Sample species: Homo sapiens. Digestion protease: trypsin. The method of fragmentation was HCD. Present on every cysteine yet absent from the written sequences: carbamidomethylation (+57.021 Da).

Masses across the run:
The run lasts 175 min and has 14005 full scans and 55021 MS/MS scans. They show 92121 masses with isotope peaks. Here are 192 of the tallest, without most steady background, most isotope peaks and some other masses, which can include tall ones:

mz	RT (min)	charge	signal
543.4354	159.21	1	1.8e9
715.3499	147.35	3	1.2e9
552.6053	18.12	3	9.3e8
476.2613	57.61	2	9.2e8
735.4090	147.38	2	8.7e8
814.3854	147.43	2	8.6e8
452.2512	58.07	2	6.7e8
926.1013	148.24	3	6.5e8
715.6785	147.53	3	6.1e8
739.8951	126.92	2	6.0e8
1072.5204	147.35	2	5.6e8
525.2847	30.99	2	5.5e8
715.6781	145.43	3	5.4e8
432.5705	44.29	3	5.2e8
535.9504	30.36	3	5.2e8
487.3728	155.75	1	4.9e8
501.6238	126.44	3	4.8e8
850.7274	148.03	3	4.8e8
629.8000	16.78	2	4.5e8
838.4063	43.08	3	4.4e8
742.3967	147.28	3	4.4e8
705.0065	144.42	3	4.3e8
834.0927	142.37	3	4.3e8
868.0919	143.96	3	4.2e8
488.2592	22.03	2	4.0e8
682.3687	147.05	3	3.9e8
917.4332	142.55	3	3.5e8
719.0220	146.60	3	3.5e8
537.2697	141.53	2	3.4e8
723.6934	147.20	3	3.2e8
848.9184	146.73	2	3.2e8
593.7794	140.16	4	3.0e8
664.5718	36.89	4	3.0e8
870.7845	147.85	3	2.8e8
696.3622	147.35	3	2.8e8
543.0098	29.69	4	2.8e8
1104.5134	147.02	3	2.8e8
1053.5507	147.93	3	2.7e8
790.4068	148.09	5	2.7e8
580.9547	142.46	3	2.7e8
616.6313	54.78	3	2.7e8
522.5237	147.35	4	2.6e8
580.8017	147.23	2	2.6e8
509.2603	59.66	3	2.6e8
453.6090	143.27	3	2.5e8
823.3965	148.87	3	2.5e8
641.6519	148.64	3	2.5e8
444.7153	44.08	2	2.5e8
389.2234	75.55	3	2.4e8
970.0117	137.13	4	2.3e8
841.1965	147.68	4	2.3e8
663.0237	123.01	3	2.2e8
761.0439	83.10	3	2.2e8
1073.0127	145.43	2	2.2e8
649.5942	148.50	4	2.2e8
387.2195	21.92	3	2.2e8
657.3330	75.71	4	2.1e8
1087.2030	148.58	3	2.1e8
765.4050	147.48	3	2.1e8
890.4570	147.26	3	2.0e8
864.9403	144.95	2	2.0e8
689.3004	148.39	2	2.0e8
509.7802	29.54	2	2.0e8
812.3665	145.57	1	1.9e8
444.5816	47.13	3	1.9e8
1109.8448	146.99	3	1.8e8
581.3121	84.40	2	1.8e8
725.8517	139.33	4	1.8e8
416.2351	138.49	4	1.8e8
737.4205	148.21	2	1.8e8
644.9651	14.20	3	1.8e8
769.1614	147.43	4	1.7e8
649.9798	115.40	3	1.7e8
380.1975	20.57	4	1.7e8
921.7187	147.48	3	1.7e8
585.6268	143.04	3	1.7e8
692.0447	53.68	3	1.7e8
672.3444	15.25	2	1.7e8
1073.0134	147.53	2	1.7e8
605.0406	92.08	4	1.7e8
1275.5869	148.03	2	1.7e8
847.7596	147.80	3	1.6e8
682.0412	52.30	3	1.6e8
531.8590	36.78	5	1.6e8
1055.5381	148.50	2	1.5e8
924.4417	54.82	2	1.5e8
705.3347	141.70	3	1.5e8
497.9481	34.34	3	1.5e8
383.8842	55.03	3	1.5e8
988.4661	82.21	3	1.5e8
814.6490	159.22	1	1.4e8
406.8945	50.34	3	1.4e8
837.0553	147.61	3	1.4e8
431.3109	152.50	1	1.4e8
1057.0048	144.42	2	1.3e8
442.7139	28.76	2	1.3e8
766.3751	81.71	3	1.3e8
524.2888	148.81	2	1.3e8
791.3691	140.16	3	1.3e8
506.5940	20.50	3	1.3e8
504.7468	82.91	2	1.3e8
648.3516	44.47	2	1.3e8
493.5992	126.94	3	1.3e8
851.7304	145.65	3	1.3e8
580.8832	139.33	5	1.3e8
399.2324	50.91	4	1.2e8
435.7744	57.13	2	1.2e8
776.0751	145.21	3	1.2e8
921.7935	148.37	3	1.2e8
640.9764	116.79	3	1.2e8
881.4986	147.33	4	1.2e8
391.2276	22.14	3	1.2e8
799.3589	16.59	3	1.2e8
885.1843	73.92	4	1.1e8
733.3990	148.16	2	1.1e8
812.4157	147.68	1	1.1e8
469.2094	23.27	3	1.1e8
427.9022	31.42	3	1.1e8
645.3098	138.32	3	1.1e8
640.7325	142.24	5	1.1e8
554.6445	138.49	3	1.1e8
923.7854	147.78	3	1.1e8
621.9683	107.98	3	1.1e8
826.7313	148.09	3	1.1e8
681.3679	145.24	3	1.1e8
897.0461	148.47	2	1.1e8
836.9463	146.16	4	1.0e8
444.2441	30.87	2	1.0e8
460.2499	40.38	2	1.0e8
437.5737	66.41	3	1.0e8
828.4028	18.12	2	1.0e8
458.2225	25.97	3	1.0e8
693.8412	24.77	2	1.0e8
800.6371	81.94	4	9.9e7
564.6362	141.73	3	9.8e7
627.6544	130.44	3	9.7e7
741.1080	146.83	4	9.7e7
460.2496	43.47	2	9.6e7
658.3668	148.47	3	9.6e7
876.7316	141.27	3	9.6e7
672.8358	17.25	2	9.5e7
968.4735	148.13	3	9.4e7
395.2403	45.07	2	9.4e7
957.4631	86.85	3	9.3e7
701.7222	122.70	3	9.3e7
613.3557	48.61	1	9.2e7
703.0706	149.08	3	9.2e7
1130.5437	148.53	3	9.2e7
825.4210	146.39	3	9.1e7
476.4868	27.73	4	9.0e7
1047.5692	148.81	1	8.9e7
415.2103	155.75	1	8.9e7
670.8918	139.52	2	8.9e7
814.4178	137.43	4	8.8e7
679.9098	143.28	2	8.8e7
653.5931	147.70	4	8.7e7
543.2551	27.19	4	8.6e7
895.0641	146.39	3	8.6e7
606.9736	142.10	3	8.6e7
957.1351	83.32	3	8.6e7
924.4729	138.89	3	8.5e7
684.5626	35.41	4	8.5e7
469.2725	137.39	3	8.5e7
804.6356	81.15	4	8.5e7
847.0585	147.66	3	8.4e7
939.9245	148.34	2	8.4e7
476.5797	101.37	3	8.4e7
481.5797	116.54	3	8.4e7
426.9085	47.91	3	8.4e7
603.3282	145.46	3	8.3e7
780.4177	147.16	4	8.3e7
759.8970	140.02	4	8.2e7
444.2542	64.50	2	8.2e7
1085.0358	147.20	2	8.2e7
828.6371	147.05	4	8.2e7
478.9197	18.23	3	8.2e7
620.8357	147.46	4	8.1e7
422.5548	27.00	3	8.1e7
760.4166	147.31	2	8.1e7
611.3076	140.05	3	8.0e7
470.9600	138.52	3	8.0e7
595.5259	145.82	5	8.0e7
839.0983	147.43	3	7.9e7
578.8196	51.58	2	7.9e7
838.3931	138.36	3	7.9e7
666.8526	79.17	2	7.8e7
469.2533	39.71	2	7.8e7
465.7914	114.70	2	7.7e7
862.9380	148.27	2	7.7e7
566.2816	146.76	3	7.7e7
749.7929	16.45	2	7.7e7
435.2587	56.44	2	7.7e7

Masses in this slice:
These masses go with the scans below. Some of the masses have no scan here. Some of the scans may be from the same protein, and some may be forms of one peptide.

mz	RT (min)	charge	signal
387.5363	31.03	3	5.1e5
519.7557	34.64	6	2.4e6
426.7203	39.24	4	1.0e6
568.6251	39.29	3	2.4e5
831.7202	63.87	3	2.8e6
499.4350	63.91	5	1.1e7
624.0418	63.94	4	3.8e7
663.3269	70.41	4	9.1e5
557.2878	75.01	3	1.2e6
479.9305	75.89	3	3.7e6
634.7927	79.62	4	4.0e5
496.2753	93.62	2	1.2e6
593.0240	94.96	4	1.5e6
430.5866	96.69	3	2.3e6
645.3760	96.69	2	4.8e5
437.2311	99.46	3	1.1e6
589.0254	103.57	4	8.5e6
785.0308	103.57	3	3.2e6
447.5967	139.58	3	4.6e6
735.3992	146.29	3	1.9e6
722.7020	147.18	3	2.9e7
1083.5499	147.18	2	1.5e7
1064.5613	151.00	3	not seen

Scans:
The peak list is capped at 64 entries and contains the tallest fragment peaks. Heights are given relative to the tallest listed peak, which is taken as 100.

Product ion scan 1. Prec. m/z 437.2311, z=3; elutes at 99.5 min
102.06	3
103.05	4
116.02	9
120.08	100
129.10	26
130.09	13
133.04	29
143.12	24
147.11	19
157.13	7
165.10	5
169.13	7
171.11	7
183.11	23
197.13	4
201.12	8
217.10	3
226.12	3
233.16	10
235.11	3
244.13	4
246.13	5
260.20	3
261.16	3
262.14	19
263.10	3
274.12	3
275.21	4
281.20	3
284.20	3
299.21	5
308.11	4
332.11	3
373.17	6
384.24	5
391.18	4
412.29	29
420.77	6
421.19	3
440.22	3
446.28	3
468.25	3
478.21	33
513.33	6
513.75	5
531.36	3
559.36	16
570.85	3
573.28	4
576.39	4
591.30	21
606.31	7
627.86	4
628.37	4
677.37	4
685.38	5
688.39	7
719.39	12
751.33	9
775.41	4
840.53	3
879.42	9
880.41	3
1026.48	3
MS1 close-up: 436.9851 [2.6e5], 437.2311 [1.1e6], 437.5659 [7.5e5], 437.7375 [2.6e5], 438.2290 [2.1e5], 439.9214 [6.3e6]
Fragment assignments:
102.06 → imm E
120.08 → imm F
129.10 → y1-H2O
130.09 → y1-NH3
133.04 → imm C(cam)
143.12 → int(AV-CO)
147.11 → y1
171.11 → int(AV)
183.11 → b2-NH3
201.12 → int(LS)
233.16 → int(LF-CO)
244.13 → y2-H2O
246.13 → int(CL-CO)
261.16 → int(LF)
262.14 → y2
274.12 → int(CL)
281.20 → b3-H2O
284.20 → int(AVL)
299.21 → b3
308.11 → int(FC)
332.11 → int(SED)
373.17 → y3-H2O
391.18 → y3
412.29 → b4
421.19 → int(LFC)
478.21 → y4
531.36 → a5
559.36 → b5
573.28 → y5-H2O
591.30 → y5
719.39 → b6
751.33 → y6
ID: KAVLFCLSEDK [99%]
Protein: Cofilin-1 (CFL1, P23528)

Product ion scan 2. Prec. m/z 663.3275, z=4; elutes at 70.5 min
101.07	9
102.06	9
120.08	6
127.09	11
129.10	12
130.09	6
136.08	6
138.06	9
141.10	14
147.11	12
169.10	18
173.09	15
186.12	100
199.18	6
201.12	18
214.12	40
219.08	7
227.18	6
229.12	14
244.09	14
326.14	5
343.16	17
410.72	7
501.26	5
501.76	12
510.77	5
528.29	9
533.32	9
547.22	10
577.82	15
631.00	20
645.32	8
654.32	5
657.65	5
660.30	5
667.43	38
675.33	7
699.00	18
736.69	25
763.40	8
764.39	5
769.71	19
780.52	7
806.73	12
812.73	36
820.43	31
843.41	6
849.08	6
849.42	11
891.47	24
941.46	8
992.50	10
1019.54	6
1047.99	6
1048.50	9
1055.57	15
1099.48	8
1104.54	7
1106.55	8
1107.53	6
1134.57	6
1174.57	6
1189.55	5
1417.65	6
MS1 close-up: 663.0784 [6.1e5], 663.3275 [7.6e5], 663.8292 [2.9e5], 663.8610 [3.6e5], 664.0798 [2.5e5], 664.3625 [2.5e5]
Fragment assignments:
101.07 → imm Q
102.06 → imm E
129.10 → y1-H2O
130.09 → y1-NH3
147.11 → y1
186.12 → a2
201.12 → int(VE-CO)
214.12 → b2
229.12 → int(VE)
244.09 → int(QD)
326.14 → b3-NH3
343.16 → b3
410.72 → y7^2+
501.26 → y9-H2O^2+
501.76 → y9-NH3^2+
533.32 → y4
675.33 → y18^3+
699.00 → y19^3+
736.69 → y20^3+
763.40 → y6
769.71 → y21^3+
812.73 → y22^3+
820.43 → y7
891.47 → y8
1019.54 → y9
1047.99 → y19^2+
1048.50 → y19^2+ isotope
1104.54 → y20^2+
1134.57 → y10
ID: NVEVLASRSNTSEQDQAGTEMRVK picked at isotope +1 [98%]
Protein: Cingulin-like protein 1 (CGNL1, Q0VF96)

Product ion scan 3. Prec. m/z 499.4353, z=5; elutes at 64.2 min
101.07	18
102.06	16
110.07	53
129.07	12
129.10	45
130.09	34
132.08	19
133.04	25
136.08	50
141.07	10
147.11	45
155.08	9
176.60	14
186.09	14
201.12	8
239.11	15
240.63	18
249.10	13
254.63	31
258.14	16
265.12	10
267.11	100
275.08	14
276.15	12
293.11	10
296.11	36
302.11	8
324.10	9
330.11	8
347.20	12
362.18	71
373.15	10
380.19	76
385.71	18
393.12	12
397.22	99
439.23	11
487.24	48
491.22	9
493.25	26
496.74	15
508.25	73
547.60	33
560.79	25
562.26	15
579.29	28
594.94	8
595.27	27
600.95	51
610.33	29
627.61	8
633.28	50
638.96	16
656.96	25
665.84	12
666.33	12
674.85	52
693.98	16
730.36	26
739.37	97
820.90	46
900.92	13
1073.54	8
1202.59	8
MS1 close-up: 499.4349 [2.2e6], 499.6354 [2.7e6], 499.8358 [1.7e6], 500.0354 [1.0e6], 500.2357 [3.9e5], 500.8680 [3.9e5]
Fragment assignments:
101.07 → imm Q
102.06 → imm E
110.07 → imm H
129.10 → y1-H2O
130.09 → y1-NH3
133.04 → imm C(cam)
136.08 → imm Y
147.11 → y1
186.09 → int(AN)
239.11 → a2
249.10 → b2-H2O
254.63 → b4^2+
258.14 → y2-H2O
265.12 → int(YE-CO)
267.11 → b2
275.08 → int(NC)
276.15 → y2
293.11 → int(YE)
296.11 → int(CY-CO)
324.10 → int(CY)
362.18 → b3-H2O
380.19 → b3
439.23 → y7^2+
491.22 → b4-NH3
493.25 → y12^3+
496.74 → y8^2+
508.25 → b4
547.60 → y13^3+
560.79 → y9^2+
562.26 → b5-NH3
579.29 → b5
600.95 → y14^3+
610.33 → y10^2+
638.96 → y15^3+
665.84 → y11-H2O^2+
666.33 → y11-NH3^2+
674.85 → y11^2+
730.36 → y12-H2O^2+
739.37 → y12^2+
820.90 → y13^2+
900.92 → y14^2+
ID: HELQANCYEEVKDRCTLAEK [99%]
Protein: Cofilin-1 (CFL1, P23528)

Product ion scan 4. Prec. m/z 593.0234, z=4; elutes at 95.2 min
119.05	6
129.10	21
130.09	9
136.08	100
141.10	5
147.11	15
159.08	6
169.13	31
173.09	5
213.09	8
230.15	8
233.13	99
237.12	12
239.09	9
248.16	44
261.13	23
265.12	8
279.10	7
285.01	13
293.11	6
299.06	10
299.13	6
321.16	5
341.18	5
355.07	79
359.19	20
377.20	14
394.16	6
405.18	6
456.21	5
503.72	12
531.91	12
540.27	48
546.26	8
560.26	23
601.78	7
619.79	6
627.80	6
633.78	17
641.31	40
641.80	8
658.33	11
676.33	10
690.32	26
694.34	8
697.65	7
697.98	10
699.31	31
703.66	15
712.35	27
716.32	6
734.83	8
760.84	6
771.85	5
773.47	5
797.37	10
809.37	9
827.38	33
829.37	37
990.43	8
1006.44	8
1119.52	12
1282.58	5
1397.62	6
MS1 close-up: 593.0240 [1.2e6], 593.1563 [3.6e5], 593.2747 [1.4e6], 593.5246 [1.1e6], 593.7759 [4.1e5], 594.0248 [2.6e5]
Fragment assignments:
129.10 → y1-H2O
130.09 → y1-NH3
136.08 → imm Y
147.11 → y1
173.09 → int(AT)
213.09 → int(PD)
230.15 → y2-H2O
233.13 → a2
237.12 → int(TY-CO)
248.16 → y2
261.13 → b2
265.12 → int(TY)
279.10 → int(YD)
293.11 → int(YE)
321.16 → y5^2+
341.18 → int(PDK)
359.19 → y3-H2O
377.20 → y3
394.16 → int(TYE)
405.18 → y7-H2O^2+
456.21 → int(PDKD)
540.27 → y4
633.78 → b10^2+
641.31 → y5
690.32 → b11^2+
694.34 → y6-H2O
703.66 → y17^3+
712.35 → y6
716.32 → b6
771.85 → b12^2+
809.37 → y7-H2O
827.38 → y7
829.37 → b13^2+
990.43 → y8
ID: M(ox)LPDKDCRYALYDATYETK [99%]
Protein: Cofilin-1 (CFL1, P23528)

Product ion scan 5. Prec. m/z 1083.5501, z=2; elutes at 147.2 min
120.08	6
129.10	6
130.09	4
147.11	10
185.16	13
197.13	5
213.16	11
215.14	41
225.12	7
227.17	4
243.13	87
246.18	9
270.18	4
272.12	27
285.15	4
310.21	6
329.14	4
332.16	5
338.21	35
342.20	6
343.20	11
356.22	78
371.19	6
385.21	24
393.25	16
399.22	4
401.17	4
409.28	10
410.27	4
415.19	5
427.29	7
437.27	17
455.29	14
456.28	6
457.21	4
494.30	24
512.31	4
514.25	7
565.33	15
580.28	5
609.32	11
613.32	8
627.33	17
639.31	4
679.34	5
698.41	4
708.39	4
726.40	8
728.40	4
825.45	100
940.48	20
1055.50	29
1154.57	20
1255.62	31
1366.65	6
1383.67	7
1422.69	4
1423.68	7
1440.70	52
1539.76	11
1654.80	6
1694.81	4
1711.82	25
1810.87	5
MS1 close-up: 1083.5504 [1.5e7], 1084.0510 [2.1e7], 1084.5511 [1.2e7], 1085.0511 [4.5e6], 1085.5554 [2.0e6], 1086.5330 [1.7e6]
Fragment assignments:
120.08 → imm F
129.10 → y1-H2O
130.09 → y1-NH3
147.11 → y1
185.16 → int(LV-CO)
213.16 → int(LV)
215.14 → a2
225.12 → b2-H2O
227.17 → int(IL)
243.13 → b2
246.18 → y2
270.18 → int(LVG)
272.12 → int(VGD)
285.15 → int(VGQ)
329.14 → int(GDVG)
332.16 → int(PYA)
338.21 → b3-H2O
356.22 → b3
371.19 → int(VGDV)
385.21 → int(LVGD)
393.25 → y3
427.29 → a4
437.27 → b4-H2O
455.29 → b4
494.30 → y4
512.31 → b5
565.33 → y5
580.28 → int(PYATF)
609.32 → b6-H2O
627.33 → b6
679.34 → int(PYATFV)
698.41 → a7
708.39 → b7-H2O
726.40 → b7
728.40 → y6
825.45 → y7
940.48 → y8
1055.50 → y9
1154.57 → y10
1255.62 → y11
1366.65 → y12-NH3
1383.67 → y12
1422.69 → y13-H2O
1423.68 → y13-NH3
1440.70 → y13
1539.76 → y14
1654.80 → y15
1711.82 → y16
1810.87 → y17
ID: EILVGDVGQTVDDPYATFVK [99%]
Protein: Cofilin-1 (CFL1, P23528)

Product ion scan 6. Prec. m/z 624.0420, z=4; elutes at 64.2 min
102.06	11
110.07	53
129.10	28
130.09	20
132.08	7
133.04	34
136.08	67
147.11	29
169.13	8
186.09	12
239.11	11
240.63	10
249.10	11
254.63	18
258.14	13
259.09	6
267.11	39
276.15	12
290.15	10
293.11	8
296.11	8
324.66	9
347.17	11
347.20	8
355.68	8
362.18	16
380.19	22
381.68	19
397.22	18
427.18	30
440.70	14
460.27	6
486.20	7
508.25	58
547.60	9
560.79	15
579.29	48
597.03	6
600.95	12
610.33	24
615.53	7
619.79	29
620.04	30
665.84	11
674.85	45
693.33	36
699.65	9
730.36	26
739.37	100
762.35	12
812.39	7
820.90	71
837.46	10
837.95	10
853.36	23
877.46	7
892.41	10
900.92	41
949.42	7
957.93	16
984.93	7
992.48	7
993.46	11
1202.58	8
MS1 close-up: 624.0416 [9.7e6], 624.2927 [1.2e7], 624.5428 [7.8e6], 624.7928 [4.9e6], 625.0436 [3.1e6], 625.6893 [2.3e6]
Same neutral mass as scan 3, at another charge and at about the same time. The peaks in common include that scan's y9^2+, y10^2+, y11^2+, y12^2+, y13^2+, y13^3+, y14^2+ and y14^3+.
Fragment assignments:
102.06 → imm E
110.07 → imm H
129.10 → y1-H2O
130.09 → y1-NH3
133.04 → imm C(cam)
136.08 → imm Y
147.11 → y1
186.09 → int(AN)
239.11 → a2
249.10 → b2-H2O
254.63 → b4^2+
258.14 → y2-H2O
259.09 → int(EE)
267.11 → b2
276.15 → y2
290.15 → b5^2+
293.11 → int(YE)
347.17 → b6^2+
347.20 → y3
362.18 → b3-H2O
380.19 → b3
427.18 → b7^2+
460.27 → y4
508.25 → b4
547.60 → y13^3+
560.79 → y9^2+
579.29 → b5
600.95 → y14^3+
610.33 → y10^2+
619.79 → prec-NH3^4+
620.04 → prec-NH3^4+ isotope
665.84 → y11-H2O^2+
674.85 → y11^2+
693.33 → b6
730.36 → y12-H2O^2+
739.37 → y12^2+
812.39 → y13-NH3^2+
820.90 → y13^2+
853.36 → b7
877.46 → y7
892.41 → y14-NH3^2+
900.92 → y14^2+
949.42 → y15-NH3^2+
957.93 → y15^2+
992.48 → y8
993.46 → y16^2+
ID: HELQANCYEEVKDRCTLAEK [99%]
Protein: Cofilin-1 (CFL1, P23528)

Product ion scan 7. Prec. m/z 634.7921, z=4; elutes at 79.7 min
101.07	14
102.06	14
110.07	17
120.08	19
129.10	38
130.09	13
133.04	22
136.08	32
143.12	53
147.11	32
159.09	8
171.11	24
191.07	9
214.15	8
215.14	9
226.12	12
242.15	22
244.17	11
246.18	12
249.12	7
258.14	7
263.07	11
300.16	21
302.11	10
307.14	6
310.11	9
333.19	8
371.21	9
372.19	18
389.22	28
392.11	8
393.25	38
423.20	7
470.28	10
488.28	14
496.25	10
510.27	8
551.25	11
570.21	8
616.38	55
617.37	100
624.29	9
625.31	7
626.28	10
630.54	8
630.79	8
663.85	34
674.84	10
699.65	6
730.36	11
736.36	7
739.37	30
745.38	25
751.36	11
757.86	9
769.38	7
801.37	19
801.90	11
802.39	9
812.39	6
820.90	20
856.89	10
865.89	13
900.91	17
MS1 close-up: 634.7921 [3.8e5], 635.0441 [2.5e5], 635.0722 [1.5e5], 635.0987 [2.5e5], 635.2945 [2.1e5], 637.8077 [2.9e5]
Fragment assignments:
101.07 → imm Q
102.06 → imm E
110.07 → imm H
129.10 → y1-H2O
130.09 → y1-NH3
133.04 → imm C(cam)
136.08 → imm Y
147.11 → y1
258.14 → y2-H2O
310.11 → b2
423.20 → b3
551.25 → b4
630.54 → prec-NH3^4+
674.84 → y11^2+
730.36 → y12-H2O^2+
739.37 → y12^2+
812.39 → y13-NH3^2+
820.90 → y13^2+
900.91 → y14^2+
ID: (carb)-HELQANCYEEVKDRCTLAEK [40%]; or other [60%]
Protein: Cofilin-1 (CFL1, P23528), if the peptide is right

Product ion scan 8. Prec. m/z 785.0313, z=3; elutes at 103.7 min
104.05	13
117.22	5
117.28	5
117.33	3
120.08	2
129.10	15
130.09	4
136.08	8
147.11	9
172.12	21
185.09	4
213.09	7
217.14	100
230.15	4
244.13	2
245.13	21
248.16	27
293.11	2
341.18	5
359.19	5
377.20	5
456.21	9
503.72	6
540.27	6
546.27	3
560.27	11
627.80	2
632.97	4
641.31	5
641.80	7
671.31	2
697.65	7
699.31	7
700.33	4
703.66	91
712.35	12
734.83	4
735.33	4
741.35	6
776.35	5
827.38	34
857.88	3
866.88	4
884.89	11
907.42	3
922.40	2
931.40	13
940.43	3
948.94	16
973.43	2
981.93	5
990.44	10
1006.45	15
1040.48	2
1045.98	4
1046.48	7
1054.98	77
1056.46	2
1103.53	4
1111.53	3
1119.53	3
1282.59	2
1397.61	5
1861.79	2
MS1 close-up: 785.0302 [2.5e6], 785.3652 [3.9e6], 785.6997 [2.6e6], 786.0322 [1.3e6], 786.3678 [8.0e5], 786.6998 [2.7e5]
Relative to scan 4, this peptide measures about 15.99 Da lighter. The peaks in common include scan 4's y2, y3, y4, y5, y6, y7, y8 and y17^3+. Moved by the same mass: scan 4's b2 to 245.13, b6 to 700.33.
Fragment assignments:
104.05 → imm M
129.10 → y1-H2O
130.09 → y1-NH3
136.08 → imm Y
147.11 → y1
185.09 → int(PD-CO)
213.09 → int(PD)
217.14 → a2
230.15 → y2-H2O
244.13 → int(DK)
245.13 → b2
248.16 → y2
293.11 → int(YE)
341.18 → int(PDK)
359.19 → y3-H2O
377.20 → y3
456.21 → int(PDKD)
540.27 → y4
641.31 → y5
671.31 → y16^3+
700.33 → b6
703.66 → y17^3+
712.35 → y6
741.35 → y18^3+
827.38 → y7
884.89 → y14^2+
907.42 → b15^2+
940.43 → y15-NH3^2+
948.94 → y15^2+
990.44 → y8
1006.45 → y16^2+
1045.98 → y17-H2O^2+
1046.48 → y17-NH3^2+
1054.98 → y17^2+
1103.53 → y9
1111.53 → y18^2+
ID: MLPDKDCRYALYDATYETK [99%]
Protein: Cofilin-1 (CFL1, P23528)

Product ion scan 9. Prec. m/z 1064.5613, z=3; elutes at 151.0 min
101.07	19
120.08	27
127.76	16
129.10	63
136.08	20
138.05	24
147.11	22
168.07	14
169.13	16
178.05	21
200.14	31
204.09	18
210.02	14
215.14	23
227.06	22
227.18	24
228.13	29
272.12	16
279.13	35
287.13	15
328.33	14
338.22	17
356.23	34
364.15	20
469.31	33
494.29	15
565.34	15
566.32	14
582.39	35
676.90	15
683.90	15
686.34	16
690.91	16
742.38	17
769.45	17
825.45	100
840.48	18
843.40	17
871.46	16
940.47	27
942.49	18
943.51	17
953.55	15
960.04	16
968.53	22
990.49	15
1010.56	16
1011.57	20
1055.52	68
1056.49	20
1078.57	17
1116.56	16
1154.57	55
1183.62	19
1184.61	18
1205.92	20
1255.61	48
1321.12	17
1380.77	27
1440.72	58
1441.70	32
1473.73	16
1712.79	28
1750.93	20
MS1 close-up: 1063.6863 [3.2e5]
Fragment assignments:
101.07 → imm Q
120.08 → imm F
129.10 → y1-H2O
136.08 → imm Y
147.11 → y1
200.14 → int(NI-CO)
227.18 → int(II)
228.13 → int(NI)
272.12 → int(VGD)
287.13 → int(GQT)
338.22 → b3-H2O
356.23 → b3
469.31 → b4
494.29 → y4
565.34 → y5
582.39 → b5
690.91 → b12^2+
825.45 → y7
840.48 → b7
940.47 → y8
960.04 → b18-NH3^2+
968.53 → b18^2+
1010.56 → b19-NH3^2+
1154.57 → y10
1183.62 → b22^2+
1255.61 → y11
1440.72 → y13
ID: KNIILEEGKEILVGDVGQTVDDPYATFVK picked at isotope +1 [80%]; or KNIILEEGKEILVGDVGQ(deam)TVDDPYATFVK [10%]; or other [10%]
Protein: Cofilin-1 (CFL1, P23528)

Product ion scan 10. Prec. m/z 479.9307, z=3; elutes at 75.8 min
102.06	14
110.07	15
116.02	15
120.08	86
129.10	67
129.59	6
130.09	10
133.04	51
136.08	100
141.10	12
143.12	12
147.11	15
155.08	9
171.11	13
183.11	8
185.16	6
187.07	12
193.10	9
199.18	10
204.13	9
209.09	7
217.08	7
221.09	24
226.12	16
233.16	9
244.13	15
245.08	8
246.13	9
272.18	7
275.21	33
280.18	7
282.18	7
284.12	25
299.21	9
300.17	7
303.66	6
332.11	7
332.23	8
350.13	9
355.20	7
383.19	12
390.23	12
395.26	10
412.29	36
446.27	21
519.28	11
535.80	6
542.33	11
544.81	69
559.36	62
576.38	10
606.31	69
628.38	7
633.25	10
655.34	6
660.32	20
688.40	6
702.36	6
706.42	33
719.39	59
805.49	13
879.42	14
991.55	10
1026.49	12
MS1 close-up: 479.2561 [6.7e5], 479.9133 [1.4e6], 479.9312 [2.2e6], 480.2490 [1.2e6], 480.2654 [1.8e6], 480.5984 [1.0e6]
Compared with scan 1, this peptide measures about 128.10 Da heavier. The peaks in common include scan 1's b3, b4, b5, b6 and y1. Moved by the same mass: that scan's y2 to 390.23 (y3 here), y3 to 519.28 (y4 here), y4 to 606.31 (y5 here), y6 to 879.42 (y7 here).
Fragment assignments:
102.06 → imm E
120.08 → imm F
129.10 → y1-H2O
129.59 → y2-NH3^2+
130.09 → y1-NH3
133.04 → imm C(cam)
141.10 → b3-H2O^2+
143.12 → int(AV-CO)
147.11 → y1
171.11 → int(AV)
183.11 → b2-NH3
217.08 → int(SE)
244.13 → int(DK)
245.08 → int(ED)
275.21 → y2
280.18 → b5^2+
282.18 → b3-NH3
299.21 → b3
303.66 → y5^2+
332.11 → int(SED)
390.23 → y3
395.26 → b4-NH3
412.29 → b4
519.28 → y4
542.33 → b5-NH3
559.36 → b5
606.31 → y5
655.34 → y11^2+
702.36 → b6-NH3
719.39 → b6
879.42 → y7
1026.49 → y8
ID: KAVLFCLSEDKK [99%]
Protein: Cofilin-1 (CFL1, P23528)
Looks chimeric with: YGEPGEVFINKGK (3+, m/z 479.92): y2 204.13, b2 221.09, y3 332.23, b3 350.13, y4 446.27, b6 633.25, y6 706.42, y7 805.49, y9 991.55

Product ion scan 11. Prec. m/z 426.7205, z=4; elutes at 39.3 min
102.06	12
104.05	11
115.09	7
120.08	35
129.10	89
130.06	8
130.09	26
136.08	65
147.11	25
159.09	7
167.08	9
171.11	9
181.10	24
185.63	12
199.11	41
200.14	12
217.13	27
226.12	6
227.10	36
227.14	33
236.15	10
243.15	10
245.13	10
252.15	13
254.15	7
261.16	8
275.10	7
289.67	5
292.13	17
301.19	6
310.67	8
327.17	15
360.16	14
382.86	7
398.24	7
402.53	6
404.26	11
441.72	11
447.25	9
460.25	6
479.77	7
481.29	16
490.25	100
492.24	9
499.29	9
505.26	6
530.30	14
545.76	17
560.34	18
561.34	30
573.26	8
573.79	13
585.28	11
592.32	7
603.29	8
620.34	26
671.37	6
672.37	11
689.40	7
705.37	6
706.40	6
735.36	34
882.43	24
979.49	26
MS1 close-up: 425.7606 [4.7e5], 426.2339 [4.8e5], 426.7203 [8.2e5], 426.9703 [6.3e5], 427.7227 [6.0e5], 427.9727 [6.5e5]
Fragment assignments:
102.06 → imm E
120.08 → imm F
129.10 → y1-H2O
130.09 → y1-NH3
147.11 → y1
200.14 → b2
289.67 → b6-H2O^2+
301.19 → b3
310.67 → y5^2+
327.17 → y8^3+
360.16 → int(PFD)
398.24 → b4
402.53 → y10^3+
404.26 → y3
441.72 → y7^2+
490.25 → y8^2+
499.29 → b5
545.76 → y9-H2O^2+
603.29 → y10^2+
620.34 → y5
735.36 → y6
882.43 → y7
979.49 → y8
ID: AKTPTPEPFDSETRK [99%]
Protein: Nuclear receptor-binding protein 2 (NRBP2, Q9NSY0)

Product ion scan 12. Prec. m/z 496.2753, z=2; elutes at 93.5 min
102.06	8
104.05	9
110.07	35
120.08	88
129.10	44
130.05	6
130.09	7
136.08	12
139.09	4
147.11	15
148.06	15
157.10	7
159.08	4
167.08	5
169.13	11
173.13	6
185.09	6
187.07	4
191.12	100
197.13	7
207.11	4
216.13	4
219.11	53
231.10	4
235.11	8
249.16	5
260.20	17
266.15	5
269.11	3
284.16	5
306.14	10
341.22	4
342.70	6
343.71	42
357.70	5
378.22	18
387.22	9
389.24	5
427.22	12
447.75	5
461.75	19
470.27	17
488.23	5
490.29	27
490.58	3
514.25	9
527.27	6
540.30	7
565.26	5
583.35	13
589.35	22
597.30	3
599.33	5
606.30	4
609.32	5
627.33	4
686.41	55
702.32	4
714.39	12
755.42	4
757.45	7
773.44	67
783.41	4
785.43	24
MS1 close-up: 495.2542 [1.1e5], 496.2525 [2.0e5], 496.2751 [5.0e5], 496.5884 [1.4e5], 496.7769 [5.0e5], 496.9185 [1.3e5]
Fragment assignments:
102.06 → imm E
120.08 → imm F
129.10 → y1-H2O
130.09 → y1-NH3
147.11 → y1
157.10 → int(SP-CO)
167.08 → int(SP-H2O)
169.13 → int(PV-CO)
185.09 → int(SP)
191.12 → a2
197.13 → int(PV)
207.11 → int(FS-CO)
219.11 → b2
231.10 → int(TE)
235.11 → int(FS)
260.20 → y2
266.15 → int(SPV-H2O)
284.16 → int(SPV)
306.14 → b3
343.71 → y6^2+
378.22 → y7-H2O^2+
387.22 → y7^2+
389.24 → y3
427.22 → int(PVTE)
490.29 → y4
540.30 → int(PVTEL)
589.35 → y5
686.41 → y6
755.42 → y7-H2O
773.44 → y7
ID: AFSPVTELK [99%]
Protein: ATP-dependent 6-phosphofructokinase, liver type (PFKL, P17858)

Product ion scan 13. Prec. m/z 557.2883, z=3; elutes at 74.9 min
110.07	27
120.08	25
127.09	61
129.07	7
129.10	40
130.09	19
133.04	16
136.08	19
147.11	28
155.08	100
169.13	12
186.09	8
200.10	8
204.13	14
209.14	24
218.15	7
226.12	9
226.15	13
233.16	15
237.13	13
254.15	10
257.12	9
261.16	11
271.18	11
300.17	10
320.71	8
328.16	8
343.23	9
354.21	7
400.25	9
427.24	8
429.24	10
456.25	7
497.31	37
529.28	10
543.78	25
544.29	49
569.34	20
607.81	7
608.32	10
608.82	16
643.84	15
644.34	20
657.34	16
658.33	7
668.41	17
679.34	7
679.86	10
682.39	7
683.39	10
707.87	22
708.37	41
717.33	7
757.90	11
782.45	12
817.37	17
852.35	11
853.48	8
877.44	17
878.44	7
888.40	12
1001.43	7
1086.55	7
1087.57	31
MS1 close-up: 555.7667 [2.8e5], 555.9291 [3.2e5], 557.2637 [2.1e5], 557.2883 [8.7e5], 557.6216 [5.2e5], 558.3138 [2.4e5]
Fragment assignments:
129.10 → y1-H2O
130.09 → y1-NH3
133.04 → imm C(cam)
147.11 → y1
254.15 → int(GPV)
343.23 → y3
400.25 → y4
427.24 → b8^2+
456.25 → b4
497.31 → y5
569.34 → b5
607.81 → y11^2+
657.34 → y6
668.41 → b6
782.45 → b7
817.37 → y7
853.48 → b8
888.40 → y8
ID: ADRILVNACCPGPVK [99%]
Protein: Carbonyl reductase [NADPH] 3 (CBR3, O75828)

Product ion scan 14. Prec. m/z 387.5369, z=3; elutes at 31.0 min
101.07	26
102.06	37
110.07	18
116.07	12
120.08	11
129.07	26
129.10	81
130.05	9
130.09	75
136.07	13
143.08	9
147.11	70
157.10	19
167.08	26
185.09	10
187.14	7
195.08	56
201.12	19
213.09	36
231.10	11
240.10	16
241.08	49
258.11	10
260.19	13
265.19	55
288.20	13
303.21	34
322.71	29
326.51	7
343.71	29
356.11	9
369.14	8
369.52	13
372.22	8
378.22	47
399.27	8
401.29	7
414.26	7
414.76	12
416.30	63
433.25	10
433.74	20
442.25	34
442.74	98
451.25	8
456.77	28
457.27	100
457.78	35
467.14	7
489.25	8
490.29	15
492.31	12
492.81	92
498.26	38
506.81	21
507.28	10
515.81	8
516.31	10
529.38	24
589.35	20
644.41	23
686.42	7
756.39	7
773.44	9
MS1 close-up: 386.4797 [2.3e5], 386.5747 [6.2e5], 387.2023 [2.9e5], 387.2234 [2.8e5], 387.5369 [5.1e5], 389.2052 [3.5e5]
Fragment assignments:
101.07 → imm Q
102.06 → a1
129.10 → y1-H2O
130.09 → y1-NH3
147.11 → y1
231.10 → a2
240.10 → int(EQ-H2O)
241.08 → b2-H2O
258.11 → int(EQ)
265.19 → y4^2+
303.21 → y2
322.71 → y5^2+
369.14 → b3-H2O
378.22 → y6-H2O^2+
399.27 → y3-NH3
416.30 → y3
442.25 → y7-H2O^2+
442.74 → y7-NH3^2+
451.25 → y7^2+
529.38 → y4
644.41 → y5
773.44 → y6
ID: EEQEDLLRK picked at isotope +1 [99%]
Protein: Cingulin-like protein 1 (CGNL1, Q0VF96)

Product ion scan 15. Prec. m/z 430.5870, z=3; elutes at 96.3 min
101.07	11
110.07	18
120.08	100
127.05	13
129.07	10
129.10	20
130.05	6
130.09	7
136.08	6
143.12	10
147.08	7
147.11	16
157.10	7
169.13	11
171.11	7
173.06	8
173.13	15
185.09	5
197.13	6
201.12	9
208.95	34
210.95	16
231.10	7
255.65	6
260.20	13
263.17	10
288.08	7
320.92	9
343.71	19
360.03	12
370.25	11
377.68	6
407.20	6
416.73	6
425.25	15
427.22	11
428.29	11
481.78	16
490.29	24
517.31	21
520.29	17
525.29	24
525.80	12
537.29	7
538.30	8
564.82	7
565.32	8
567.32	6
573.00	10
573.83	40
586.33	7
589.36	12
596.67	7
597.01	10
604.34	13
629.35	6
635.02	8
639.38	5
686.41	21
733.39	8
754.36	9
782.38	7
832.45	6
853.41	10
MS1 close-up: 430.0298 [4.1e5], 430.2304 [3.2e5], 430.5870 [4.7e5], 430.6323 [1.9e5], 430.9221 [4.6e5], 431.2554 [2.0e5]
Against scan 12, this peptide measures about 298.20 Da heavier. The peaks in common include scan 12's y1, y2, y4, y5, y6 and y6^2+. Shifted by that mass: scan 12's b2 to 517.31 (b5 here), b3 to 604.34 (b6 here).
Fragment assignments:
120.08 → imm F
129.10 → y1-H2O
130.09 → y1-NH3
147.11 → y1
260.20 → y2
343.71 → y6^2+
370.25 → b4
427.22 → int(PVTE)
490.29 → y4
517.31 → b5
586.33 → b6-H2O
589.36 → y5
604.34 → b6
686.41 → y6
ID: KAVAFSPVTELK [99%]
Protein: ATP-dependent 6-phosphofructokinase, liver type (PFKL, P17858)

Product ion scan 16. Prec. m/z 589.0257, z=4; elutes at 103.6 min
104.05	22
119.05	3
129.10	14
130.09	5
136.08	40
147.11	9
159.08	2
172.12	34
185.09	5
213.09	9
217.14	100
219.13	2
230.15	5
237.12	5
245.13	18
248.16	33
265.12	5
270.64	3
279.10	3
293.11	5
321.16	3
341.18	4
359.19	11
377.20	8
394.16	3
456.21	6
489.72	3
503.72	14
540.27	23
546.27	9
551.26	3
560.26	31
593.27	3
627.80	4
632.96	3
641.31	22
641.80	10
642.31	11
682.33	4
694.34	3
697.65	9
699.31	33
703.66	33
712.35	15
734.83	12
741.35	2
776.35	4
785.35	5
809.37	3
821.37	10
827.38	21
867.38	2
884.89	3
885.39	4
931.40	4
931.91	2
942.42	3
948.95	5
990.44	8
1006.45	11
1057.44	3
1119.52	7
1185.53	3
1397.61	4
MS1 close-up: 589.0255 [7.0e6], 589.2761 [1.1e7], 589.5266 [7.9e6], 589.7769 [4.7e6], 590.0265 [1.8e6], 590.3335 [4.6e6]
The same neutral mass as scan 8, at another charge and at about the same time. Shared peaks include scan 8's y6, y7, y8, y14^2+, y15^2+, y16^2+, y17^3+ and y18^3+.
Fragment assignments:
104.05 → imm M
129.10 → y1-H2O
130.09 → y1-NH3
136.08 → imm Y
147.11 → y1
185.09 → int(PD-CO)
213.09 → int(PD)
217.14 → a2
230.15 → y2-H2O
237.12 → int(TY-CO)
245.13 → b2
248.16 → y2
265.12 → int(TY)
270.64 → y4^2+
279.10 → int(YD)
293.11 → int(YE)
321.16 → y5^2+
341.18 → int(PDK)
359.19 → y3-H2O
377.20 → y3
394.16 → int(TYE)
456.21 → int(PDKD)
540.27 → y4
632.96 → y15^3+
641.31 → y5
682.33 → b11^2+
694.34 → y6-H2O
703.66 → y17^3+
712.35 → y6
741.35 → y18^3+
809.37 → y7-H2O
821.37 → b13^2+
827.38 → y7
884.89 → y14^2+
885.39 → y14^2+ isotope
948.95 → y15^2+
990.44 → y8
1006.45 → y16^2+
ID: MLPDKDCRYALYDATYETK [99%]
Protein: Cofilin-1 (CFL1, P23528)

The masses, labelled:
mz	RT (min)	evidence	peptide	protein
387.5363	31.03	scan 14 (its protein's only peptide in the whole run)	EEQEDLLRK picked at isotope +1	CGNL1 (rests on one peptide)
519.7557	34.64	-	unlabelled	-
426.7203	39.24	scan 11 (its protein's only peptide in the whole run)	AKTPTPEPFDSETRK	NRBP2 (rests on one peptide)
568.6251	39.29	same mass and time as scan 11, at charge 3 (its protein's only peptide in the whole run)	AKTPTPEPFDSETRK	NRBP2 (rests on one peptide)
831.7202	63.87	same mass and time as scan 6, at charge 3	HELQANCYEEVKDRCTLAEK	CFL1
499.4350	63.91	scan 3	HELQANCYEEVKDRCTLAEK	CFL1
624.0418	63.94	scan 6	HELQANCYEEVKDRCTLAEK	CFL1
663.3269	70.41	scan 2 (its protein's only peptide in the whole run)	NVEVLASRSNTSEQDQAGTEMRVK picked at isotope +1	CGNL1 (rests on one peptide)
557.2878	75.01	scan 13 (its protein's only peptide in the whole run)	ADRILVNACCPGPVK	CBR3 (rests on one peptide)
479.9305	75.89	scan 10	KAVLFCLSEDKK	CFL1
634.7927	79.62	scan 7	(carb)-HELQANCYEEVKDRCTLAEK (only a guess)	CFL1, if the peptide is right
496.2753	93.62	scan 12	AFSPVTELK	PFKL
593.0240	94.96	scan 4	M(ox)LPDKDCRYALYDATYETK	CFL1
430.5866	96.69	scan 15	KAVAFSPVTELK	PFKL
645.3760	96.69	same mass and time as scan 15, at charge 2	KAVAFSPVTELK	PFKL
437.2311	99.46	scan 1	KAVLFCLSEDK	CFL1
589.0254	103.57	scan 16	MLPDKDCRYALYDATYETK	CFL1
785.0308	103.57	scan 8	MLPDKDCRYALYDATYETK	CFL1
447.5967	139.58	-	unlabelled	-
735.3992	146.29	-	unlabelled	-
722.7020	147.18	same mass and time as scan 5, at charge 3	EILVGDVGQTVDDPYATFVK	CFL1
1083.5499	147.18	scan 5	EILVGDVGQTVDDPYATFVK	CFL1
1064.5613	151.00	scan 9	KNIILEEGKEILVGDVGQTVDDPYATFVK picked at isotope +1 (uncertain)	CFL1

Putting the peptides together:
- Scans 1, 3, 4, 5, 6, 8, 9, 10 and 16: 6 peptides of Cofilin-1 (CFL1, P23528). These scans cover residues 34-92 and 133-152 of its 166 residues. Scan 7 may belong here too.
- Scans 2 and 14: 2 peptides of Cingulin-like protein 1 (CGNL1, Q0VF96). These scans cover residues 747-755 and 802-825 of its 1302 residues.
- Scans 12 and 15: 2 peptides of ATP-dependent 6-phosphofructokinase, liver type (PFKL, P17858). These scans cover residues 715-726 of its 780 residues.